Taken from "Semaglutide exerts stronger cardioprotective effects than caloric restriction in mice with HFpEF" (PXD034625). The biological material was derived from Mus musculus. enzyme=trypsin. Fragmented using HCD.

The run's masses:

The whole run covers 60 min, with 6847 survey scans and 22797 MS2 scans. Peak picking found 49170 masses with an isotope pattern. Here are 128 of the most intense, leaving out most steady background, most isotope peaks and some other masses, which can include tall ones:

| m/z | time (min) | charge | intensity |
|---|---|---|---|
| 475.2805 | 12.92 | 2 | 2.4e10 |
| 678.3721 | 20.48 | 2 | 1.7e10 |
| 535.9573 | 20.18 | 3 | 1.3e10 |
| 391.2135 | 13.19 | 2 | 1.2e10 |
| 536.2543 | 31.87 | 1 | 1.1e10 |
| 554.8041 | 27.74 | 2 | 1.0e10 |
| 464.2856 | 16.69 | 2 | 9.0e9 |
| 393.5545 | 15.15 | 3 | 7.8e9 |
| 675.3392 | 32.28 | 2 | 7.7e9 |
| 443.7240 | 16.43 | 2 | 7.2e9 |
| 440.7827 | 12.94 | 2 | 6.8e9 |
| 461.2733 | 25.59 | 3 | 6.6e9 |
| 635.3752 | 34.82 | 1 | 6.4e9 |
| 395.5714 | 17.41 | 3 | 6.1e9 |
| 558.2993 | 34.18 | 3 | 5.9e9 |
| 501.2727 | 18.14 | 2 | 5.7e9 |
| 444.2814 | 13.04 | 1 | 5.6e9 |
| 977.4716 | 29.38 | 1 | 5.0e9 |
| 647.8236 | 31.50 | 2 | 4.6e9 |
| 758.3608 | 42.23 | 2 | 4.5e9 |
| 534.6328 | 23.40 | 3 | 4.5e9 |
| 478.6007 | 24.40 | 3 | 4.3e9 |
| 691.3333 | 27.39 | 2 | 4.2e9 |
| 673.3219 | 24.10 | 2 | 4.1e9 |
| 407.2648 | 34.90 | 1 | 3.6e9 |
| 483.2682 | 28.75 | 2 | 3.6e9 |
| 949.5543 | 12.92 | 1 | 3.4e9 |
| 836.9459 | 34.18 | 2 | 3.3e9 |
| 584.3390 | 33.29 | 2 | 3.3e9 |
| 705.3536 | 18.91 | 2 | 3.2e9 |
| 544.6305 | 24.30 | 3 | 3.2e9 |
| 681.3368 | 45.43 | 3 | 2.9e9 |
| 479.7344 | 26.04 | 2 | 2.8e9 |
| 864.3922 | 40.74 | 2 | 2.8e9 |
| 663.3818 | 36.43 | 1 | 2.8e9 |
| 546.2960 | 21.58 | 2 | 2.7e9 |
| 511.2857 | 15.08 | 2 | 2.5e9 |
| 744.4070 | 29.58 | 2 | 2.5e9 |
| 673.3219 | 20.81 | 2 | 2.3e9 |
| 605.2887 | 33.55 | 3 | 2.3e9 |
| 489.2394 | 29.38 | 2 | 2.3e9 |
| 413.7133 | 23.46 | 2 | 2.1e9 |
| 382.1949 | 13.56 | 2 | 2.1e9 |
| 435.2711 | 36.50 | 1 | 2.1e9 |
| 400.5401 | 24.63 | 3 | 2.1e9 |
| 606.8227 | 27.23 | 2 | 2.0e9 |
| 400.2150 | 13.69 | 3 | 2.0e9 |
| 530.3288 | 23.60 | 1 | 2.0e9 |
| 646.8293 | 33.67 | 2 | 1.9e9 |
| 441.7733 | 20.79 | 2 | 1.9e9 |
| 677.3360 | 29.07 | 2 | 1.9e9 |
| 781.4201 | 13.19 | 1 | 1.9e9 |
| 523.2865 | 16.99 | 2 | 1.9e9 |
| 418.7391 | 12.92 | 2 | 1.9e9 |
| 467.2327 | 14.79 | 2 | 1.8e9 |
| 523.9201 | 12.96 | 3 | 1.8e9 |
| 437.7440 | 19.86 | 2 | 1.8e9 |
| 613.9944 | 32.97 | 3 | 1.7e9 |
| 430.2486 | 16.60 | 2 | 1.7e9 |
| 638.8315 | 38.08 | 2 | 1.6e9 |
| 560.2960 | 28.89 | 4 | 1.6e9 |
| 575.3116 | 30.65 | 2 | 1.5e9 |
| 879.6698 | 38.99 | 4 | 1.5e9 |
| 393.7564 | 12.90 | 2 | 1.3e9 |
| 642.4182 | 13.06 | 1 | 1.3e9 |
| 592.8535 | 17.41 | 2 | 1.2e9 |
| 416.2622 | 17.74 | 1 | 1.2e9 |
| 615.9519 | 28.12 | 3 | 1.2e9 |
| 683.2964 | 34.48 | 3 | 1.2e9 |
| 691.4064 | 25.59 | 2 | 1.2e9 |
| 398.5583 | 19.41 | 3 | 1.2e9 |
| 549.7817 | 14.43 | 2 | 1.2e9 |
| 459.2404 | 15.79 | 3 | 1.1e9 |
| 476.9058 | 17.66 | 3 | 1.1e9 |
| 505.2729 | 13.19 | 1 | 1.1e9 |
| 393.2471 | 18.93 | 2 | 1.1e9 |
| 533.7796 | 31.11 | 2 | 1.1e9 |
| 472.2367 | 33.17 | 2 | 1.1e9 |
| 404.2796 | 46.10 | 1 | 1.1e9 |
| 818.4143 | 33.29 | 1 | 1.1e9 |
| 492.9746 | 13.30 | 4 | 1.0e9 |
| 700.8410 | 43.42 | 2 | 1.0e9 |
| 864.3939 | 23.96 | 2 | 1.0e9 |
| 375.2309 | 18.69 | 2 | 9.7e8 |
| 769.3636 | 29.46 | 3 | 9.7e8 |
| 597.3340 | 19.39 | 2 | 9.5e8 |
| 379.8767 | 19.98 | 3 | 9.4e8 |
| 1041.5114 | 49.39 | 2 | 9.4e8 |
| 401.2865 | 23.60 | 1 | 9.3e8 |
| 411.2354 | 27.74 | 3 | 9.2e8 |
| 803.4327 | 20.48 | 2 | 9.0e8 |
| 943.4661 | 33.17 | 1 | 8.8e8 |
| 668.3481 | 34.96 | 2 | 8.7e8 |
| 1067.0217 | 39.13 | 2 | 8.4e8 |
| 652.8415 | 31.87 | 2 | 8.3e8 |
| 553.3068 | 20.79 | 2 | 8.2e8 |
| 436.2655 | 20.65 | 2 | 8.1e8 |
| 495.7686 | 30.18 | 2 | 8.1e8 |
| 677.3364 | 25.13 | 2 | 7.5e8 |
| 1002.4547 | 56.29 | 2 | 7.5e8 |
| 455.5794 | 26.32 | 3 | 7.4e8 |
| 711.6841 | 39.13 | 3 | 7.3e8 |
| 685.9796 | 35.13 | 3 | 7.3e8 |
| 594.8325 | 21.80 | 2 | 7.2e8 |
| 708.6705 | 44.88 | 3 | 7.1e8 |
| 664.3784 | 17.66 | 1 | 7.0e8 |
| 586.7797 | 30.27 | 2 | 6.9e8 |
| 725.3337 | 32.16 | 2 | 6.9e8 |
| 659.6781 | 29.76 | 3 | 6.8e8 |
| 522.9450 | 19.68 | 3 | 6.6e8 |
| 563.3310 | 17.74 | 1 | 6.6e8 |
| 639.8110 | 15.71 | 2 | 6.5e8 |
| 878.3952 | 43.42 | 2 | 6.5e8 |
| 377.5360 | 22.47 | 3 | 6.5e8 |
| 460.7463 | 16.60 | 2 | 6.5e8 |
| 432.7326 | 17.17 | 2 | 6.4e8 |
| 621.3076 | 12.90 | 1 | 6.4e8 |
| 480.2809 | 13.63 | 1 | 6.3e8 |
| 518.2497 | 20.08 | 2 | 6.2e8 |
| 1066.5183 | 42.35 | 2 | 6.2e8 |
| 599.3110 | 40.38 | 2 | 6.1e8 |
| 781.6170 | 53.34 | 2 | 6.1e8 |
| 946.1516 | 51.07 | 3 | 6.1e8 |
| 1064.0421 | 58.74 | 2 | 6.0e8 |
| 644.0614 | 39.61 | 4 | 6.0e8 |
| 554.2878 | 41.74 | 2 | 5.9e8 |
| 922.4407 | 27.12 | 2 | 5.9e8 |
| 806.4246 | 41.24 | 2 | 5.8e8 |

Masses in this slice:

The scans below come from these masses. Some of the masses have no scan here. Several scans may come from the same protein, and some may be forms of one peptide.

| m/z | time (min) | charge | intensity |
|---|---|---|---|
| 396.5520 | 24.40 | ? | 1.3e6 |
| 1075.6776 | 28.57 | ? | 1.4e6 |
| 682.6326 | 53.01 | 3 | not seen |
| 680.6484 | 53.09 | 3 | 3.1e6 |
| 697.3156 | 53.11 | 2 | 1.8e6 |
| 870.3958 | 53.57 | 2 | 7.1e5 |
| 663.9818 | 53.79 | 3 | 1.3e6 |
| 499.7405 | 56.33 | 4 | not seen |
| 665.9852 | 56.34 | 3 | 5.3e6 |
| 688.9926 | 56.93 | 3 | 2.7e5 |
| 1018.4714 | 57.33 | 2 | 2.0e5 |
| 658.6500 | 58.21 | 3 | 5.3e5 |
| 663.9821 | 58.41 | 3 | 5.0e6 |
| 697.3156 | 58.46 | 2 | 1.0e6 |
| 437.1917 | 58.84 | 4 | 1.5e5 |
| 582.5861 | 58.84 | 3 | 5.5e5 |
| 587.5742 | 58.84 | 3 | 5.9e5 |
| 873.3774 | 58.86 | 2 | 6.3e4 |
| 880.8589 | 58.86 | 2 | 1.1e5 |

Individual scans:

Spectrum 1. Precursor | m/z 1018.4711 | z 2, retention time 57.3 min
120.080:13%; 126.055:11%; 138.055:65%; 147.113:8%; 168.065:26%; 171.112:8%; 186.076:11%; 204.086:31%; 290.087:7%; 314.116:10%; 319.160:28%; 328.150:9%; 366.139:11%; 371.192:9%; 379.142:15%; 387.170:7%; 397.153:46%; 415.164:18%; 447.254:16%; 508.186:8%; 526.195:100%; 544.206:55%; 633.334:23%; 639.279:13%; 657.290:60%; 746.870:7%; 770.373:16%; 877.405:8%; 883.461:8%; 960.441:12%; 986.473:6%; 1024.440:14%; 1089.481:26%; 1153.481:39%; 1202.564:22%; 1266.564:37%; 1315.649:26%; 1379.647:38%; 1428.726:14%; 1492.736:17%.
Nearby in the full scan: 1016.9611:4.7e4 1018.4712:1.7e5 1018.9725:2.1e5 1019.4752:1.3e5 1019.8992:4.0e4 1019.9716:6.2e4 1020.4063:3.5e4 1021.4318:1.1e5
Candidate sequences:
- [+27.9949]-MGPTELLIEM[+15.9949]EDWKGDK (90%)
Protein: Fibrinogen beta chain (Fgb, Q8K0E8)
Peak annotations:
120.080:13% (?); 126.055:11% (?); 138.055:65% (?); 147.113:8% (y1); 168.065:26% (?); 171.112:8% (?); 186.076:11% (?); 204.086:31% (?); 290.087:7% (?); 314.116:10% (b3); 319.160:28% (y3); 328.150:9% (PTE internal); 366.139:11% (?); 371.192:9% (?); 379.142:15% (?); 387.170:7% (a4); 397.153:46% (b4-H2O); 415.164:18% (b4); 447.254:16% (y4); 508.186:8% (?); 526.195:100% (b5-H2O); 544.206:55% (b5); 633.334:23% (y5); 639.279:13% (b6-H2O); 657.290:60% (b6); 746.870:7% (y12^2+); 770.373:16% (b7); 877.405:8% (y7); 883.461:8% (b8); 960.441:12% (y8-CH4SO); 986.473:6% (parent-CH4SO^2+); 1024.440:14% (y8); 1089.481:26% (y9-CH4SO); 1153.481:39% (y9); 1202.564:22% (y10-CH4SO); 1266.564:37% (y10); 1315.649:26% (y11-CH4SO); 1379.647:38% (y11); 1428.726:14% (y12-CH4SO); 1492.736:17% (y12).

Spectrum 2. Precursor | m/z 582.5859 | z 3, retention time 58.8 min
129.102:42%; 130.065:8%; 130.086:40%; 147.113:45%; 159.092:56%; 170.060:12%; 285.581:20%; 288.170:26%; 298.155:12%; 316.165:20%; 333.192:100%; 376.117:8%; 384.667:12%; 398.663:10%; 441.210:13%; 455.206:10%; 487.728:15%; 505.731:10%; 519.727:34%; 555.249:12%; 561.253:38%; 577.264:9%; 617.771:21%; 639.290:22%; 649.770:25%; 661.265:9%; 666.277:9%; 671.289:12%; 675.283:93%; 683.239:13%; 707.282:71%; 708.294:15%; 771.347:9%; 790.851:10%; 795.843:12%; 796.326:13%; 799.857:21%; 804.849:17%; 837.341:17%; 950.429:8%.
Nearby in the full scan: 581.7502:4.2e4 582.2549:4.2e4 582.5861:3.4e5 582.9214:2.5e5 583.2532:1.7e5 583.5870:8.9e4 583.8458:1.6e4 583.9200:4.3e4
Candidate sequences:
- M[+15.9949]GPTELLIEMEDWK and a calcium ion in place of two protons (+37.947 Da), position not fixed by the fragments (90%)
Protein: Fibrinogen beta chain (Fgb, Q8K0E8)
Peak annotations:
129.102:42% (y1-H2O); 130.065:8% (?); 130.086:40% (y1-NH3); 147.113:45% (y1); 159.092:56% (imm(W)); 170.060:12% (?); 285.581:20% (?); 288.170:26% (?); 298.155:12% (?); 316.165:20% (y2-NH3); 333.192:100% (y2); 376.117:8% (MED internal); 384.667:12% (?); 398.663:10% (?); 441.210:13% (?); 455.206:10% (?); 487.728:15% (?); 505.731:10% (?); 519.727:34% (?); 555.249:12% (?); 561.253:38% (parent-CH4SO^3+); 577.264:9% (y4); 617.771:21% (?); 639.290:22% (?); 649.770:25% (?); 661.265:9% (?); 666.277:9% (?); 671.289:12% (?); 675.283:93% (?); 683.239:13% (b6); 707.282:71% (?); 708.294:15% (?); 771.347:9% (y12^2+); 790.851:10% (y13-H2O^2+); 795.843:12% (?); 796.326:13% (b7); 799.857:21% (y13^2+); 804.849:17% (?); 837.341:17% (y6); 950.429:8% (y7).

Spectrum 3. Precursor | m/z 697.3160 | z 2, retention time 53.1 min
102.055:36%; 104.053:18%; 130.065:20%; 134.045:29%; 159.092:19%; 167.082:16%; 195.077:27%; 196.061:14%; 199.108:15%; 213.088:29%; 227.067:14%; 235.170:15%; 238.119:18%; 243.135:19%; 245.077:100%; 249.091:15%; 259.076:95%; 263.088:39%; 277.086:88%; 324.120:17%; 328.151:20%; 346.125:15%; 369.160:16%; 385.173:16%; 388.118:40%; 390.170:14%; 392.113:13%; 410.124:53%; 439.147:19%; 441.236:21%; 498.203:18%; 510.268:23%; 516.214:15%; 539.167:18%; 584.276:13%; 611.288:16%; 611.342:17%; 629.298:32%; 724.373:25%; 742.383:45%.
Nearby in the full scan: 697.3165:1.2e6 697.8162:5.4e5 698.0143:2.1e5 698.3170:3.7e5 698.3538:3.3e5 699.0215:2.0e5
Candidate sequences:
- MGPTELLIEM[+15.9949]ED (99%)
Protein: Fibrinogen beta chain (Fgb, Q8K0E8)
Peak annotations:
102.055:36% (imm(E)); 104.053:18% (imm(M)); 130.065:20% (?); 134.045:29% (y1); 159.092:19% (?); 167.082:16% (?); 195.077:27% (?); 196.061:14% (?); 199.108:15% (?); 213.088:29% (?); 227.067:14% (?); 235.170:15% (?); 238.119:18% (?); 243.135:19% (?); 245.077:100% (y2-H2O); 249.091:15% (?); 259.076:95% (?); 263.088:39% (y2); 277.086:88% (?); 324.120:17% (?); 328.151:20% (PTE internal); 346.125:15% (y3-CH4SO); 369.160:16% (b4-H2O); 385.173:16% (GPTE internal); 388.118:40% (?); 390.170:14% (IEM[+15.9949] internal); 392.113:13% (y3-H2O); 410.124:53% (y3); 439.147:19% (?); 441.236:21% (PTEL internal); 498.203:18% (b5-H2O); 510.268:23% (?); 516.214:15% (b5); 539.167:18% (y4); 584.276:13% (?); 611.288:16% (b6-H2O); 611.342:17% (?); 629.298:32% (b6); 724.373:25% (b7-H2O); 742.383:45% (b7).

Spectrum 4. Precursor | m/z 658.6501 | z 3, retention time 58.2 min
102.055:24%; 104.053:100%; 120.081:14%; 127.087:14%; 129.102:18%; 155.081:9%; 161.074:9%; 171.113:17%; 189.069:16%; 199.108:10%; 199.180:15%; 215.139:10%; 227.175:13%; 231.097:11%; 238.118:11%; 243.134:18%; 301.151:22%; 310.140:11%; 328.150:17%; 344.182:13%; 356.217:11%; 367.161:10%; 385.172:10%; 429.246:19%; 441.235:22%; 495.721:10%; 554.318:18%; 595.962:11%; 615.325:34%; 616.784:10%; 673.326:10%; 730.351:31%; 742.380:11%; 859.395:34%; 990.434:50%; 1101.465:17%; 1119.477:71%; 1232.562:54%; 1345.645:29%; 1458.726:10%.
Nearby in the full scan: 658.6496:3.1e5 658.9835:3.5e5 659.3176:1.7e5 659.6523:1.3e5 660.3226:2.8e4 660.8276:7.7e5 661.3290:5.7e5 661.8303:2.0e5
Against scan 3, the neutral mass is about 580.31 Da heavier. Shared peaks include that scan's b7. Shifted by that mass: that scan's y3 to 990.43 (y8 here), y4 to 1119.48 (y9 here).
Candidate sequences:
- MGPTELLIEMEDWKGD[-18.0106]K (90%)
Protein: Fibrinogen beta chain (Fgb, Q8K0E8)
Peak annotations:
102.055:24% (imm(E)); 104.053:100% (imm(M)); 120.081:14% (?); 127.087:14% (GP-CO internal); 129.102:18% (y1-H2O); 155.081:9% (GP internal); 161.074:9% (a2); 171.113:17% (PT-CO internal); 189.069:16% (b2); 199.108:10% (PT internal); 199.180:15% (LL-CO internal); 215.139:10% (EL-CO internal); 227.175:13% (LL internal); 231.097:11% (TE internal); 238.118:11% (?); 243.134:18% (EL internal); 301.151:22% (y3); 310.140:11% (PTE-H2O internal); 328.150:17% (PTE internal); 344.182:13% (TEL internal); 356.217:11% (ELL internal); 367.161:10% (?); 385.172:10% (GPTE internal); 429.246:19% (y4); 441.235:22% (PTEL internal); 495.721:10% (y8^2+); 554.318:18% (PTELL internal); 595.962:11% (y15^3+); 615.325:34% (y5); 616.784:10% (y10^2+); 673.326:10% (y11^2+); 730.351:31% (y6); 742.380:11% (b7); 859.395:34% (y7); 990.434:50% (y8); 1101.465:17% (y9-H2O); 1119.477:71% (y9); 1232.562:54% (y10); 1345.645:29% (y11); 1458.726:10% (y12).

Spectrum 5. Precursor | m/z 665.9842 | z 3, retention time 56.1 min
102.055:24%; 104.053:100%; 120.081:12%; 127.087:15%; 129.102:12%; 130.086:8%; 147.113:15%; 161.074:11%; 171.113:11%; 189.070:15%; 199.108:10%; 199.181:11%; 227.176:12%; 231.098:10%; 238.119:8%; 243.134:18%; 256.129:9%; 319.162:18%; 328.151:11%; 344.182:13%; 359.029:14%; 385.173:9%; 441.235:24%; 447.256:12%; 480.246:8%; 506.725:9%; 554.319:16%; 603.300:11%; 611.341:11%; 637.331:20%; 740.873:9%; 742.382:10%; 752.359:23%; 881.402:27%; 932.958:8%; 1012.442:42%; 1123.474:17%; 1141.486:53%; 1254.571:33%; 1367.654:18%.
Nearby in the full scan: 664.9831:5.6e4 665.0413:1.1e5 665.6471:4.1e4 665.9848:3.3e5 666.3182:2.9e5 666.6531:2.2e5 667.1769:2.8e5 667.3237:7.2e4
Relative to scan 4, the neutral mass is about 22.00 Da heavier. Shared peaks include that scan's b2 and b7. Moved by the same mass, divided by the ion's charge: scan 4's y5 to 637.33, y6 to 752.36, y7 to 881.40, y8 to 1012.44, y8^2+ to 506.73.
Candidate sequences:
- MGPTELLIEMEDW[+3.9949]KGDK (90%)
Protein: Fibrinogen beta chain (Fgb, Q8K0E8)
Peak annotations:
102.055:24% (imm(E)); 104.053:100% (imm(M)); 120.081:12% (?); 127.087:15% (?); 129.102:12% (y1-H2O); 130.086:8% (y1-NH3); 147.113:15% (y1); 161.074:11% (a2); 171.113:11% (PT-CO internal); 189.070:15% (b2); 199.108:10% (PT internal); 199.181:11% (LL-CO internal); 227.176:12% (LL internal); 231.098:10% (TE internal); 238.119:8% (GPT-H2O internal); 243.134:18% (EL internal); 256.129:9% (GPT internal); 319.162:18% (y3); 328.151:11% (PTE internal); 344.182:13% (TEL internal); 359.029:14% (?); 385.173:9% (GPTE internal); 441.235:24% (PTEL internal); 447.256:12% (y4); 480.246:8% (?); 506.725:9% (y8^2+); 554.319:16% (PTELL internal); 603.300:11% (y15^3+); 611.341:11% (?); 637.331:20% (y5); 740.873:9% (y12^2+); 742.382:10% (b7); 752.359:23% (y6); 881.402:27% (y7); 932.958:8% (y16^2+); 1012.442:42% (y8); 1123.474:17% (y9-H2O); 1141.486:53% (y9); 1254.571:33% (y10); 1367.654:18% (y11).

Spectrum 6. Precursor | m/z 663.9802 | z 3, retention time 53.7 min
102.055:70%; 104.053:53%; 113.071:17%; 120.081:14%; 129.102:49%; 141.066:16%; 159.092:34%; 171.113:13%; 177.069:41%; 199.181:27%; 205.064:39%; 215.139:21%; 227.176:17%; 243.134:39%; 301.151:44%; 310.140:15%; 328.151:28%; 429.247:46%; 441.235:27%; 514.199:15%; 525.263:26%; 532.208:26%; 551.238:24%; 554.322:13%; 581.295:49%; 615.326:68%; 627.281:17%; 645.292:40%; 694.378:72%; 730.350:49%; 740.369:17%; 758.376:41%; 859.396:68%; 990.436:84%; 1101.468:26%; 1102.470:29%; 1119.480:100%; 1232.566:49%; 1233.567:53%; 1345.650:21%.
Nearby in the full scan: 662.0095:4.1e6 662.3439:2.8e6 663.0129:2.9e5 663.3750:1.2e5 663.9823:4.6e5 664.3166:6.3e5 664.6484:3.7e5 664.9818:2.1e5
Against scan 4, this peptide measures about 15.99 Da heavier. Shared peaks include scan 4's y4, y5, y6, y7, y8, y9, y10 and y11. Shifted by that mass: that scan's b2 to 205.06, b7 to 758.38.
Candidate sequences:
- M[+15.9949]GPTELLIEMEDWKGD[-18.0106]K (85%)
Protein: Fibrinogen beta chain (Fgb, Q8K0E8)
Peak annotations:
102.055:70% (imm(E)); 104.053:53% (imm(M)); 113.071:17% (?); 120.081:14% (?); 129.102:49% (y1-H2O); 141.066:16% (b2-CH4SO); 159.092:34% (imm(W)); 171.113:13% (?); 177.069:41% (a2); 199.181:27% (LL-CO internal); 205.064:39% (b2); 215.139:21% (EL-CO internal); 227.176:17% (LL internal); 243.134:39% (EL internal); 301.151:44% (y3); 310.140:15% (PTE-H2O internal); 328.151:28% (PTE internal); 429.247:46% (y4); 441.235:27% (PTEL internal); 514.199:15% (b5-H2O); 525.263:26% (?); 532.208:26% (b5); 551.238:24% (y9-H2O^2+); 554.322:13% (PTELL internal); 581.295:49% (b6-CH4SO); 615.326:68% (y5); 627.281:17% (b6-H2O); 645.292:40% (b6); 694.378:72% (b7-CH4SO); 730.350:49% (y6); 740.369:17% (b7-H2O); 758.376:41% (b7); 859.396:68% (y7); 990.436:84% (y8); 1101.468:26% (y9-H2O); 1102.470:29% (y9-H2O M+1); 1119.480:100% (y9); 1232.566:49% (y10); 1233.567:53% (y10 M+1); 1345.650:21% (y11).

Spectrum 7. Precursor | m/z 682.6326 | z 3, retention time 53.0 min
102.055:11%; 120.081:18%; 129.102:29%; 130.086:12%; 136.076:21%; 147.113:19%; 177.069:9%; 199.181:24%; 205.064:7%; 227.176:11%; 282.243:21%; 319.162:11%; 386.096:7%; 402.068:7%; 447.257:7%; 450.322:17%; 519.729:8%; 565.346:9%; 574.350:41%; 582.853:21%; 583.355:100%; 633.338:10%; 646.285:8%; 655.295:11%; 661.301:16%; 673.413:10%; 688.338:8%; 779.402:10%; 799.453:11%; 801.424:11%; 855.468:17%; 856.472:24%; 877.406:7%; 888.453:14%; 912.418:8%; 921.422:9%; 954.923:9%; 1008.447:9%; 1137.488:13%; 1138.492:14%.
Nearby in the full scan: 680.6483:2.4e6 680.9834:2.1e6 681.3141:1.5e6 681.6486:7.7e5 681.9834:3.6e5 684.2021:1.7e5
Relative to scan 2, the neutral mass is about 300.14 Da heavier. Shared peaks include scan 2's y1. Moved by the same mass, divided by the ion's charge: scan 2's y2 to 633.34 (y5 here), y4 to 877.41 (y7 here), y6 to 1137.49 (y9 here), y12^2+ to 921.42 (y15^2+ here).
Candidate sequences:
- M[+15.9949]GPTELLIEMEDWKGDK plus a calcium ion in place of two protons (+37.947 Da), site not determined (90%)
Protein: Fibrinogen beta chain (Fgb, Q8K0E8)
Peak annotations:
102.055:11% (imm(E)); 120.081:18% (?); 129.102:29% (y1-H2O); 130.086:12% (y1-NH3); 136.076:21% (?); 147.113:19% (y1); 177.069:9% (a2); 199.181:24% (?); 205.064:7% (b2); 227.176:11% (?); 282.243:21% (?); 319.162:11% (y3); 386.096:7% (?); 402.068:7% (?); 447.257:7% (y4); 450.322:17% (?); 519.729:8% (?); 565.346:9% (?); 574.350:41% (?); 582.853:21% (?); 583.355:100% (?); 633.338:10% (y5); 646.285:8% (?); 655.295:11% (?); 661.301:16% (parent-CH4SO^3+); 673.413:10% (?); 688.338:8% (?); 779.402:10% (?); 799.453:11% (?); 801.424:11% (?); 855.468:17% (?); 856.472:24% (?); 877.406:7% (y7); 888.453:14% (?); 912.418:8% (y15-H2O^2+); 921.422:9% (y15^2+); 954.923:9% (?); 1008.447:9% (y8); 1137.488:13% (y9); 1138.492:14% (y9 M+1).

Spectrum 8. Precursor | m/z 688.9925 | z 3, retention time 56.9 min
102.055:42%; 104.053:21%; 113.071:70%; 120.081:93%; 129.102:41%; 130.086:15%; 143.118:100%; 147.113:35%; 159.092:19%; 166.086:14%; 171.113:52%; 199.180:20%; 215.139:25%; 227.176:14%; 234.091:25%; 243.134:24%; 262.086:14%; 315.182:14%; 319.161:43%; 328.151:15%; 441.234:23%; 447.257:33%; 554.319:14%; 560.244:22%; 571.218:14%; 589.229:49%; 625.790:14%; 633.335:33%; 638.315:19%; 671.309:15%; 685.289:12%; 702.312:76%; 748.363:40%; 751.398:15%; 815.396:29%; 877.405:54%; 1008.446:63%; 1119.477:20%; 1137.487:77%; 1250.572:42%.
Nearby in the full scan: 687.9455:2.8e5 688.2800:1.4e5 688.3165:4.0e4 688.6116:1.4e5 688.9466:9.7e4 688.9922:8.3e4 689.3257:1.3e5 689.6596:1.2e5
Against scan 7, the neutral mass is about 19.08 Da heavier. The peaks in common include scan 7's y1, y3, y4, y5, y7, y8 and y9.
Candidate sequences:
- [+57.0215]-M[+15.9949]GPTELLIEMEDWKGDK (70%)
Protein: Fibrinogen beta chain (Fgb, Q8K0E8), if the peptide is right
Peak annotations:
102.055:42% (imm(E)); 104.053:21% (imm(M)); 113.071:70% (?); 120.081:93% (?); 129.102:41% (y1-H2O); 130.086:15% (y1-NH3); 143.118:100% (?); 147.113:35% (y1); 159.092:19% (imm(W)); 166.086:14% (?); 171.113:52% (?); 199.180:20% (LL-CO internal); 215.139:25% (EL-CO internal); 227.176:14% (LL internal); 234.091:25% (a2); 243.134:24% (EL internal); 262.086:14% (b2); 315.182:14% (WK internal); 319.161:43% (y3); 328.151:15% (PTE internal); 441.234:23% (PTEL internal); 447.257:33% (y4); 554.319:14% (PTELL internal); 560.244:22% (y9-H2O^2+); 571.218:14% (b5-H2O); 589.229:49% (b5); 625.790:14% (y10^2+); 633.335:33% (y5); 638.315:19% (b6-CH4SO); 671.309:15% (?); 685.289:12% (?); 702.312:76% (b6); 748.363:40% (y6); 751.398:15% (b7-CH4SO); 815.396:29% (b7); 877.405:54% (y7); 1008.446:63% (y8); 1119.477:20% (y9-H2O); 1137.487:77% (y9); 1250.572:42% (y10).

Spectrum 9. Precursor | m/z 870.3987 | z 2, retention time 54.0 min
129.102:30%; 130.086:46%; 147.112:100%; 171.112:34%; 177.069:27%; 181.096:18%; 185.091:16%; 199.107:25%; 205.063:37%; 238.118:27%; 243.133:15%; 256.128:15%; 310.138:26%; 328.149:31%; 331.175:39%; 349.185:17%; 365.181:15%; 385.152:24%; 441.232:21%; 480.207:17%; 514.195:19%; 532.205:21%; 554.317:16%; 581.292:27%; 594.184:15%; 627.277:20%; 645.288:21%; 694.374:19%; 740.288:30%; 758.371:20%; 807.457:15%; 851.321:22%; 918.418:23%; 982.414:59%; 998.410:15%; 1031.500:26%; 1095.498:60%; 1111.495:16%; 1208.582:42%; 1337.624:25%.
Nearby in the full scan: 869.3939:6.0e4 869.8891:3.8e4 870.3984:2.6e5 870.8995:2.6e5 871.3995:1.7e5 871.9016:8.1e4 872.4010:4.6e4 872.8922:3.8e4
Relative to scan 6, the neutral mass is about 250.14 Da lighter. Shared peaks include scan 6's b2, b5, b6 and b7. Shifted by that mass: that scan's y5 to 365.18 (y2 here), y6 to 480.21 (y3 here), y8 to 740.29 (y5 here), y10 to 982.41 (y7 here), y11 to 1095.50 (y8 here).
Candidate sequences:
- M[+15.9949]GPTELLIEMEDW[+31.9898]K (90%)
Protein: Fibrinogen beta chain (Fgb, Q8K0E8)
Peak annotations:
129.102:30% (y1-H2O); 130.086:46% (y1-NH3); 147.112:100% (y1); 171.112:34% (PT-CO internal); 177.069:27% (a2); 181.096:18% (PT-H2O internal); 185.091:16% (?); 199.107:25% (PT internal); 205.063:37% (b2); 238.118:27% (b3-CH4SO); 243.133:15% (EL internal); 256.128:15% (GPT internal); 310.138:26% (PTE-H2O internal); 328.149:31% (PTE internal); 331.175:39% (?); 349.185:17% (?); 365.181:15% (y2); 385.152:24% (b4-H2O); 441.232:21% (PTEL internal); 480.207:17% (y3); 514.195:19% (b5-H2O); 532.205:21% (b5); 554.317:16% (PTELL internal); 581.292:27% (b6-CH4SO); 594.184:15% (MEDW[+31.9898] internal); 627.277:20% (b6-H2O); 645.288:21% (b6); 694.374:19% (b7-CH4SO); 740.288:30% (y5); 758.371:20% (b7); 807.457:15% (b8-CH4SO); 851.321:22% (y6-H2O); 918.418:23% (?); 982.414:59% (y7); 998.410:15% (?); 1031.500:26% (?); 1095.498:60% (y8); 1111.495:16% (?); 1208.582:42% (y9); 1337.624:25% (y10).

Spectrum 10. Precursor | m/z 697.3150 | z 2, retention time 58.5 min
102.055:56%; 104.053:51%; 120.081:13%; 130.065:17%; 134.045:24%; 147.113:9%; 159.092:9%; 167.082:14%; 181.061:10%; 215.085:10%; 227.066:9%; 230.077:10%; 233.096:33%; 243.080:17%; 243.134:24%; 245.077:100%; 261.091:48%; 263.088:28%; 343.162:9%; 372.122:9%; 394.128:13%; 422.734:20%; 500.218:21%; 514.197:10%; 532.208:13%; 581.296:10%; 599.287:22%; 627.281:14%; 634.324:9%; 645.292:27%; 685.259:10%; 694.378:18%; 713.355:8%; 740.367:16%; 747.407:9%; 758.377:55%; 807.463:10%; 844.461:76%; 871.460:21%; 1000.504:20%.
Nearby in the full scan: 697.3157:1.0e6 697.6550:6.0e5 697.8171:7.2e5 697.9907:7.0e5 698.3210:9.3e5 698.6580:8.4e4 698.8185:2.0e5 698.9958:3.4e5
Against scan 9, this peptide measures about 346.17 Da lighter. Shared peaks include scan 9's b5, b6 and b7. Shifted by that mass: that scan's y3 to 134.05 (y1 here), y5 to 394.13 (y3 here).
Candidate sequences:
- M[+15.9949]GPTELLIEMED (90%)
- MGP[+15.9949]TELLIEMED (10%)
Too few site-determining ions to place the modification firmly.
Protein: Fibrinogen beta chain (Fgb, Q8K0E8)
Peak annotations for the first candidate:
102.055:56% (imm(E)); 104.053:51% (imm(M)); 120.081:13% (?); 130.065:17% (?); 134.045:24% (y1); 147.113:9% (?); 159.092:9% (?); 167.082:14% (?); 181.061:10% (?); 215.085:10% (?); 227.066:9% (?); 230.077:10% (?); 233.096:33% (EM-CO internal); 243.080:17% (EM-H2O internal); 243.134:24% (EL internal); 245.077:100% (y2-H2O); 261.091:48% (EM internal); 263.088:28% (y2); 343.162:9% (?); 372.122:9% (?); 394.128:13% (y3); 422.734:20% (?); 500.218:21% (?); 514.197:10% (b5-H2O); 532.208:13% (b5); 581.296:10% (b6-CH4SO); 599.287:22% (?); 627.281:14% (b6-H2O); 634.324:9% (?); 645.292:27% (b6); 685.259:10% (?); 694.378:18% (b7-CH4SO); 713.355:8% (?); 740.367:16% (b7-H2O); 747.407:9% (?); 758.377:55% (b7); 807.463:10% (b8-CH4SO); 844.461:76% (?); 871.460:21% (b8); 1000.504:20% (b9).

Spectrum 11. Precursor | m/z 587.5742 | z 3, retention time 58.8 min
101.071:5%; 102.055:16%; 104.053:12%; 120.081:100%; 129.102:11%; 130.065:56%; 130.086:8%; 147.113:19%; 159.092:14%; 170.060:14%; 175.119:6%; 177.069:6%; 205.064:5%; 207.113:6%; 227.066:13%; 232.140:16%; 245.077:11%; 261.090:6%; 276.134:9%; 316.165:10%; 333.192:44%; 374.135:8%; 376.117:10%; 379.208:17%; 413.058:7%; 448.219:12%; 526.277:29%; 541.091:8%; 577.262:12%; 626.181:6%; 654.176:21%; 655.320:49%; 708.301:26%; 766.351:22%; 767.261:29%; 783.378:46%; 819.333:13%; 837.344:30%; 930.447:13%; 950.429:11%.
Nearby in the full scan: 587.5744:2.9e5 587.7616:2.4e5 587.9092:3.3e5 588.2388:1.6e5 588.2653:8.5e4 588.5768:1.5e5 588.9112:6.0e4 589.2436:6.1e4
Relative to scan 2, this peptide measures about 14.96 Da heavier. The peaks in common include scan 2's y1, y2, y4, y6 and y7.
Candidate sequences:
- M[+15.9949]GPTELLIEMEDWK plus an iron(III) ion in place of three protons (+52.911 Da), site not determined (85%)
Protein: Fibrinogen beta chain (Fgb, Q8K0E8)
Peak annotations:
101.071:5% (?); 102.055:16% (imm(E)); 104.053:12% (imm(M)); 120.081:100% (?); 129.102:11% (y1-H2O); 130.065:56% (?); 130.086:8% (y1-NH3); 147.113:19% (y1); 159.092:14% (imm(W)); 170.060:14% (?); 175.119:6% (?); 177.069:6% (a2); 205.064:5% (b2); 207.113:6% (?); 227.066:13% (?); 232.140:16% (?); 245.077:11% (?); 261.090:6% (?); 276.134:9% (?); 316.165:10% (y2-NH3); 333.192:44% (y2); 374.135:8% (?); 376.117:10% (MED internal); 379.208:17% (?); 413.058:7% (?); 448.219:12% (y3); 526.277:29% (?); 541.091:8% (?); 577.262:12% (y4); 626.181:6% (?); 654.176:21% (?); 655.320:49% (?); 708.301:26% (y5); 766.351:22% (?); 767.261:29% (?); 783.378:46% (?); 819.333:13% (y6-H2O); 837.344:30% (y6); 930.447:13% (?); 950.429:11% (y7).

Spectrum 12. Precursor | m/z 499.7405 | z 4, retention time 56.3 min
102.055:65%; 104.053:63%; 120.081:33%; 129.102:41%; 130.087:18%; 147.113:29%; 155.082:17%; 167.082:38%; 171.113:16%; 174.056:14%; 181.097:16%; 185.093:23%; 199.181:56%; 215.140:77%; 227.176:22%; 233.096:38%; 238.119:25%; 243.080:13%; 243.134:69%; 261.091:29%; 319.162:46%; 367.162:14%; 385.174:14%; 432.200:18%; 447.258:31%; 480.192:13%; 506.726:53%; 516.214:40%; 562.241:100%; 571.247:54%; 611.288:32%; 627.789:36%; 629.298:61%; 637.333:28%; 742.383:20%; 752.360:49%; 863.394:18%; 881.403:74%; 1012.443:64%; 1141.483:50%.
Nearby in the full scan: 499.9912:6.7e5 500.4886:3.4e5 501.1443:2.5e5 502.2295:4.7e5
The same neutral mass as scan 5, in a different charge state and at about the same time. Shared peaks include scan 5's y3, y4, y5, y6, y7, y8, y8^2+ and y9.
Candidate sequences:
- MGPTELLIEMEDW[+3.9949]KGDK (90%)
Protein: Fibrinogen beta chain (Fgb, Q8K0E8)
Peak annotations:
102.055:65% (imm(E)); 104.053:63% (imm(M)); 120.081:33% (?); 129.102:41% (y1-H2O); 130.087:18% (y1-NH3); 147.113:29% (y1); 155.082:17% (GP internal); 167.082:38% (?); 171.113:16% (?); 174.056:14% (?); 181.097:16% (?); 185.093:23% (?); 199.181:56% (LL-CO internal); 215.140:77% (EL-CO internal); 227.176:22% (LL internal); 233.096:38% (EM-CO internal); 238.119:25% (?); 243.080:13% (EM-H2O internal); 243.134:69% (EL internal); 261.091:29% (EM internal); 319.162:46% (y3); 367.162:14% (?); 385.174:14% (GPTE internal); 432.200:18% (y7-H2O^2+); 447.258:31% (y4); 480.192:13% (?); 506.726:53% (y8^2+); 516.214:40% (b5); 562.241:100% (y9-H2O^2+); 571.247:54% (y9^2+); 611.288:32% (b6-H2O); 627.789:36% (y10^2+); 629.298:61% (b6); 637.333:28% (y5); 742.383:20% (b7); 752.360:49% (y6); 863.394:18% (y7-H2O); 881.403:74% (y7); 1012.443:64% (y8); 1141.483:50% (y9).

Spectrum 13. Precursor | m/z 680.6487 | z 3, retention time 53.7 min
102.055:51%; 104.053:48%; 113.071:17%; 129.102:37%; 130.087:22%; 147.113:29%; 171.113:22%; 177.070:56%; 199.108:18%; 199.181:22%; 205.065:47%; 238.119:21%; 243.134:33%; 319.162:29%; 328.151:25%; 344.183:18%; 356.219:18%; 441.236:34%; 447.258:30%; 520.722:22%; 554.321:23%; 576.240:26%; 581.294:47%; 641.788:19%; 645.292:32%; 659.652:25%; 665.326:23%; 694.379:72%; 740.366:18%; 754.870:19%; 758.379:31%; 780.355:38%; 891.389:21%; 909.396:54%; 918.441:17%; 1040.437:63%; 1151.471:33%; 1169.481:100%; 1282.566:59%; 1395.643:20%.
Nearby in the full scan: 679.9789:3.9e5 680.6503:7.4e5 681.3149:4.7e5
Compared with scan 9, this peptide measures about 300.14 Da heavier. Recurring here: scan 9's b2, b6, b7 and y1. Moved by the same mass: scan 9's y2 to 665.33 (y5 here), y3 to 780.36 (y6 here), y5 to 1040.44 (y8 here), y7 to 1282.57 (y10 here), y8 to 1395.64 (y11 here).
Candidate sequences:
- M[+15.9949]GPTELLIEMEDW[+31.9898]KGDK (90%)
Protein: Fibrinogen beta chain (Fgb, Q8K0E8)
Peak annotations:
102.055:51% (imm(E)); 104.053:48% (imm(M)); 113.071:17% (?); 129.102:37% (y1-H2O); 130.087:22% (y1-NH3); 147.113:29% (y1); 171.113:22% (PT-CO internal); 177.070:56% (a2); 199.108:18% (PT internal); 199.181:22% (?); 205.065:47% (b2); 238.119:21% (b3-CH4SO); 243.134:33% (EL internal); 319.162:29% (y3); 328.151:25% (PTE internal); 344.183:18% (TEL internal); 356.219:18% (ELL internal); 441.236:34% (PTEL internal); 447.258:30% (y4); 520.722:22% (y8^2+); 554.321:23% (PTELL internal); 576.240:26% (y9-H2O^2+); 581.294:47% (b6-CH4SO); 641.788:19% (y10^2+); 645.292:32% (b6); 659.652:25% (?); 665.326:23% (y5); 694.379:72% (b7-CH4SO); 740.366:18% (b7-H2O); 754.870:19% (y12^2+); 758.379:31% (b7); 780.355:38% (y6); 891.389:21% (y7-H2O); 909.396:54% (y7); 918.441:17% (y15^2+); 1040.437:63% (y8); 1151.471:33% (y9-H2O); 1169.481:100% (y9); 1282.566:59% (y10); 1395.643:20% (y11).

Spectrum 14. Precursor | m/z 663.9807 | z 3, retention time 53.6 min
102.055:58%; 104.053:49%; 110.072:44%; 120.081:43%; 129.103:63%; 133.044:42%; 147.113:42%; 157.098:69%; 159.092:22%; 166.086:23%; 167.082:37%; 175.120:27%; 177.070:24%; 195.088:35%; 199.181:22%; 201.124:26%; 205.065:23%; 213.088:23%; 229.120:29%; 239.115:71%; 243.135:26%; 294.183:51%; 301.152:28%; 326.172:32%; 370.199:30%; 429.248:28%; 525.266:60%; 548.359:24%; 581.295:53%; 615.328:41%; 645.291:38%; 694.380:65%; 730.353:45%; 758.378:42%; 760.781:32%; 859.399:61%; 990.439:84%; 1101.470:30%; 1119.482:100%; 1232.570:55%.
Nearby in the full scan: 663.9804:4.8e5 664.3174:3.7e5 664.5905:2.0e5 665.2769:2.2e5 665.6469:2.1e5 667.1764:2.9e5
The same precursor as scan 6 and at about the same time. Recurring here: scan 6's y3, y4, y5, y6, y7, y8, y9 and y10.
Candidate sequences:
- M[+15.9949]GPTELLIEMEDWKGD[-18.0106]K (85%)
Protein: Fibrinogen beta chain (Fgb, Q8K0E8)
Peak annotations:
102.055:58% (imm(E)); 104.053:49% (imm(M)); 110.072:44% (?); 120.081:43% (?); 129.103:63% (y1-H2O); 133.044:42% (?); 147.113:42% (y1); 157.098:69% (?); 159.092:22% (imm(W)); 166.086:23% (?); 167.082:37% (?); 175.120:27% (?); 177.070:24% (a2); 195.088:35% (?); 199.181:22% (?); 201.124:26% (?); 205.065:23% (b2); 213.088:23% (?); 229.120:29% (?); 239.115:71% (?); 243.135:26% (EL internal); 294.183:51% (?); 301.152:28% (y3); 326.172:32% (?); 370.199:30% (?); 429.248:28% (y4); 525.266:60% (?); 548.359:24% (?); 581.295:53% (b6-CH4SO); 615.328:41% (y5); 645.291:38% (b6); 694.380:65% (b7-CH4SO); 730.353:45% (y6); 758.378:42% (b7); 760.781:32% (?); 859.399:61% (y7); 990.439:84% (y8); 1101.470:30% (y9-H2O); 1119.482:100% (y9); 1232.570:55% (y10).

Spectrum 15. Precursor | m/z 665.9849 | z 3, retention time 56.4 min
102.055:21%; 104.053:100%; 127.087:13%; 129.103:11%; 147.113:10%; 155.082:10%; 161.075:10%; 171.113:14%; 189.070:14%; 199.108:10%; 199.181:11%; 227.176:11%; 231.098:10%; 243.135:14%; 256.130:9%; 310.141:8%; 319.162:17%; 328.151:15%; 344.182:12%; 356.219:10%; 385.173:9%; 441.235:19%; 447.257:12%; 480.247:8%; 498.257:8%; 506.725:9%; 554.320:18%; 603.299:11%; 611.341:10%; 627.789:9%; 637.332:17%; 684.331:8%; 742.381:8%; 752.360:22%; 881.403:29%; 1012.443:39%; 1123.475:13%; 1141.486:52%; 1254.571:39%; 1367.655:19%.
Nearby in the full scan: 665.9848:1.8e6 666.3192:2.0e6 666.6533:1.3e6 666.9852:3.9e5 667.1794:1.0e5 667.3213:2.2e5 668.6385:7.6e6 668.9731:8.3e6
The same neutral mass as scan 12, in a different charge state and at about the same time. Recurring here: scan 12's y4, y5, y6, y7, y8, y8^2+, y9 and y10^2+.
Candidate sequences:
- MGPTELLIEMEDW[+3.9949]KGDK (90%)
Protein: Fibrinogen beta chain (Fgb, Q8K0E8)
Peak annotations:
102.055:21% (imm(E)); 104.053:100% (imm(M)); 127.087:13% (GP-CO internal); 129.103:11% (y1-H2O); 147.113:10% (y1); 155.082:10% (GP internal); 161.075:10% (a2); 171.113:14% (PT-CO internal); 189.070:14% (b2); 199.108:10% (PT internal); 199.181:11% (LL-CO internal); 227.176:11% (LL internal); 231.098:10% (TE internal); 243.135:14% (EL internal); 256.130:9% (GPT internal); 310.141:8% (PTE-H2O internal); 319.162:17% (y3); 328.151:15% (PTE internal); 344.182:12% (TEL internal); 356.219:10% (ELL internal); 385.173:9% (GPTE internal); 441.235:19% (PTEL internal); 447.257:12% (y4); 480.247:8% (?); 498.257:8% (?); 506.725:9% (y8^2+); 554.320:18% (PTELL internal); 603.299:11% (y15^3+); 611.341:10% (?); 627.789:9% (y10^2+); 637.332:17% (y5); 684.331:8% (y11^2+); 742.381:8% (b7); 752.360:22% (y6); 881.403:29% (y7); 1012.443:39% (y8); 1123.475:13% (y9-H2O); 1141.486:52% (y9); 1254.571:39% (y10); 1367.655:19% (y11).

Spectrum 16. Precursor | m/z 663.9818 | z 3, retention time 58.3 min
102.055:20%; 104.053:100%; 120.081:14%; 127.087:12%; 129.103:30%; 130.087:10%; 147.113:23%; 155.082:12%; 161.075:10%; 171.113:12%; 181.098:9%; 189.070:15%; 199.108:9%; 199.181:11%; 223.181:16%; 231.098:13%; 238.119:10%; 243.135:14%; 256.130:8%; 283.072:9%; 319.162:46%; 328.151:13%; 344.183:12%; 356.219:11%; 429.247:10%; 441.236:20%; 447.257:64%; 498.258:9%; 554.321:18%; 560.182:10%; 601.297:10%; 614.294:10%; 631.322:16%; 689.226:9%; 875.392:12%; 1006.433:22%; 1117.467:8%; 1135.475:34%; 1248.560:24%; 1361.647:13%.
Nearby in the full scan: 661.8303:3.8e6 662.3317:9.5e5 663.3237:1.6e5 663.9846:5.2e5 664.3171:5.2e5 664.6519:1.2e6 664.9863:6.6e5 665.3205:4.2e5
Compared with scan 4, this peptide measures about 16.00 Da heavier. Shared peaks include scan 4's b2. Moved by the same mass: scan 4's y7 to 875.39, y8 to 1006.43, y9 to 1135.48, y10 to 1248.56, y11 to 1361.65.
Candidate sequences:
- MGPTELLIEME[-18.0106]DW[+15.9949]KGDK (80%)
- MGPTELLIEM[+15.9949]ED[-18.0106]WKGDK (5%)
Too few site-determining ions to place the modification firmly.
Protein: Fibrinogen beta chain (Fgb, Q8K0E8)
Peak annotations for the first candidate:
102.055:20% (imm(E)); 104.053:100% (imm(M)); 120.081:14% (?); 127.087:12% (GP-CO internal); 129.103:30% (y1-H2O); 130.087:10% (y1-NH3); 147.113:23% (y1); 155.082:12% (GP internal); 161.075:10% (a2); 171.113:12% (PT-CO internal); 181.098:9% (PT-H2O internal); 189.070:15% (b2); 199.108:9% (PT internal); 199.181:11% (?); 223.181:16% (?); 231.098:13% (TE internal); 238.119:10% (GPT-H2O internal); 243.135:14% (EL internal); 256.130:8% (GPT internal); 283.072:9% (?); 319.162:46% (y3); 328.151:13% (PTE internal); 344.183:12% (TEL internal); 356.219:11% (ELL internal); 429.247:10% (y4-H2O); 441.236:20% (PTEL internal); 447.257:64% (y4); 498.258:9% (?); 554.321:18% (PTELL internal); 560.182:10% (ME[-18.0106]DW[+15.9949] internal); 601.297:10% (y15^3+); 614.294:10% (?); 631.322:16% (y5-H2O); 689.226:9% (?); 875.392:12% (y7); 1006.433:22% (y8); 1117.467:8% (y9-H2O); 1135.475:34% (y9); 1248.560:24% (y10); 1361.647:13% (y11).

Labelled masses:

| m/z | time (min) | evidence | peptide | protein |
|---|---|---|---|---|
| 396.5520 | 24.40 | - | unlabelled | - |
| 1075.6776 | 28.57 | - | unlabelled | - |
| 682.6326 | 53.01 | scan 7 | M[+15.9949]GPTELLIEMEDWKGDK with a calcium ion in place of two protons (+37.947 Da); the site is not settled | Fgb |
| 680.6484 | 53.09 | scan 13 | M[+15.9949]GPTELLIEMEDW[+31.9898]KGDK | Fgb |
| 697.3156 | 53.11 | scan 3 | MGPTELLIEM[+15.9949]ED | Fgb |
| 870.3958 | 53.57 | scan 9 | M[+15.9949]GPTELLIEMEDW[+31.9898]K | Fgb |
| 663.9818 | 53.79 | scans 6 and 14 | M[+15.9949]GPTELLIEMEDWKGD[-18.0106]K | Fgb |
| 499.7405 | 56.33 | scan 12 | MGPTELLIEMEDW[+3.9949]KGDK | Fgb |
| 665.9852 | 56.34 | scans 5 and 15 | MGPTELLIEMEDW[+3.9949]KGDK | Fgb |
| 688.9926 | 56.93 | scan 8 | [+57.0215]-M[+15.9949]GPTELLIEMEDWKGDK (uncertain) | Fgb, if the peptide is right |
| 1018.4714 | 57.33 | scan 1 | [+27.9949]-MGPTELLIEM[+15.9949]EDWKGDK | Fgb |
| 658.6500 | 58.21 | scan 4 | MGPTELLIEMEDWKGD[-18.0106]K | Fgb |
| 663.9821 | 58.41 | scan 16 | MGPTELLIEME[-18.0106]DW[+15.9949]KGDK (site uncertain) | Fgb |
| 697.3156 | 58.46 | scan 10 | M[+15.9949]GPTELLIEMED (site uncertain) | Fgb |
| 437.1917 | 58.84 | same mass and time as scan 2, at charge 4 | M[+15.9949]GPTELLIEMEDWK with a calcium ion in place of two protons (+37.947 Da); the site is not settled | Fgb |
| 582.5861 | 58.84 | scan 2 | M[+15.9949]GPTELLIEMEDWK, carrying a calcium ion in place of two protons (+37.947 Da) at an undetermined site | Fgb |
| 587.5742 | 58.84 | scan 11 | M[+15.9949]GPTELLIEMEDWK plus an iron(III) ion in place of three protons (+52.911 Da), site not determined | Fgb |
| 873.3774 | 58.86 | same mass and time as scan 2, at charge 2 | M[+15.9949]GPTELLIEMEDWK and a calcium ion in place of two protons (+37.947 Da), position not fixed by the fragments | Fgb |
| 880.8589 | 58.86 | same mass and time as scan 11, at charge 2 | M[+15.9949]GPTELLIEMEDWK + an iron(III) ion in place of three protons (+52.911 Da) (site open) | Fgb |

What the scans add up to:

- Scans 1, 2, 3, 4, 5, 6, 7, 9, 10, 11, 12, 13, 14, 15 and 16: 3 peptides of Fibrinogen beta chain (Fgb, Q8K0E8). These scans cover residues 325-341 of its 481 residues. Scan 8 may belong here too.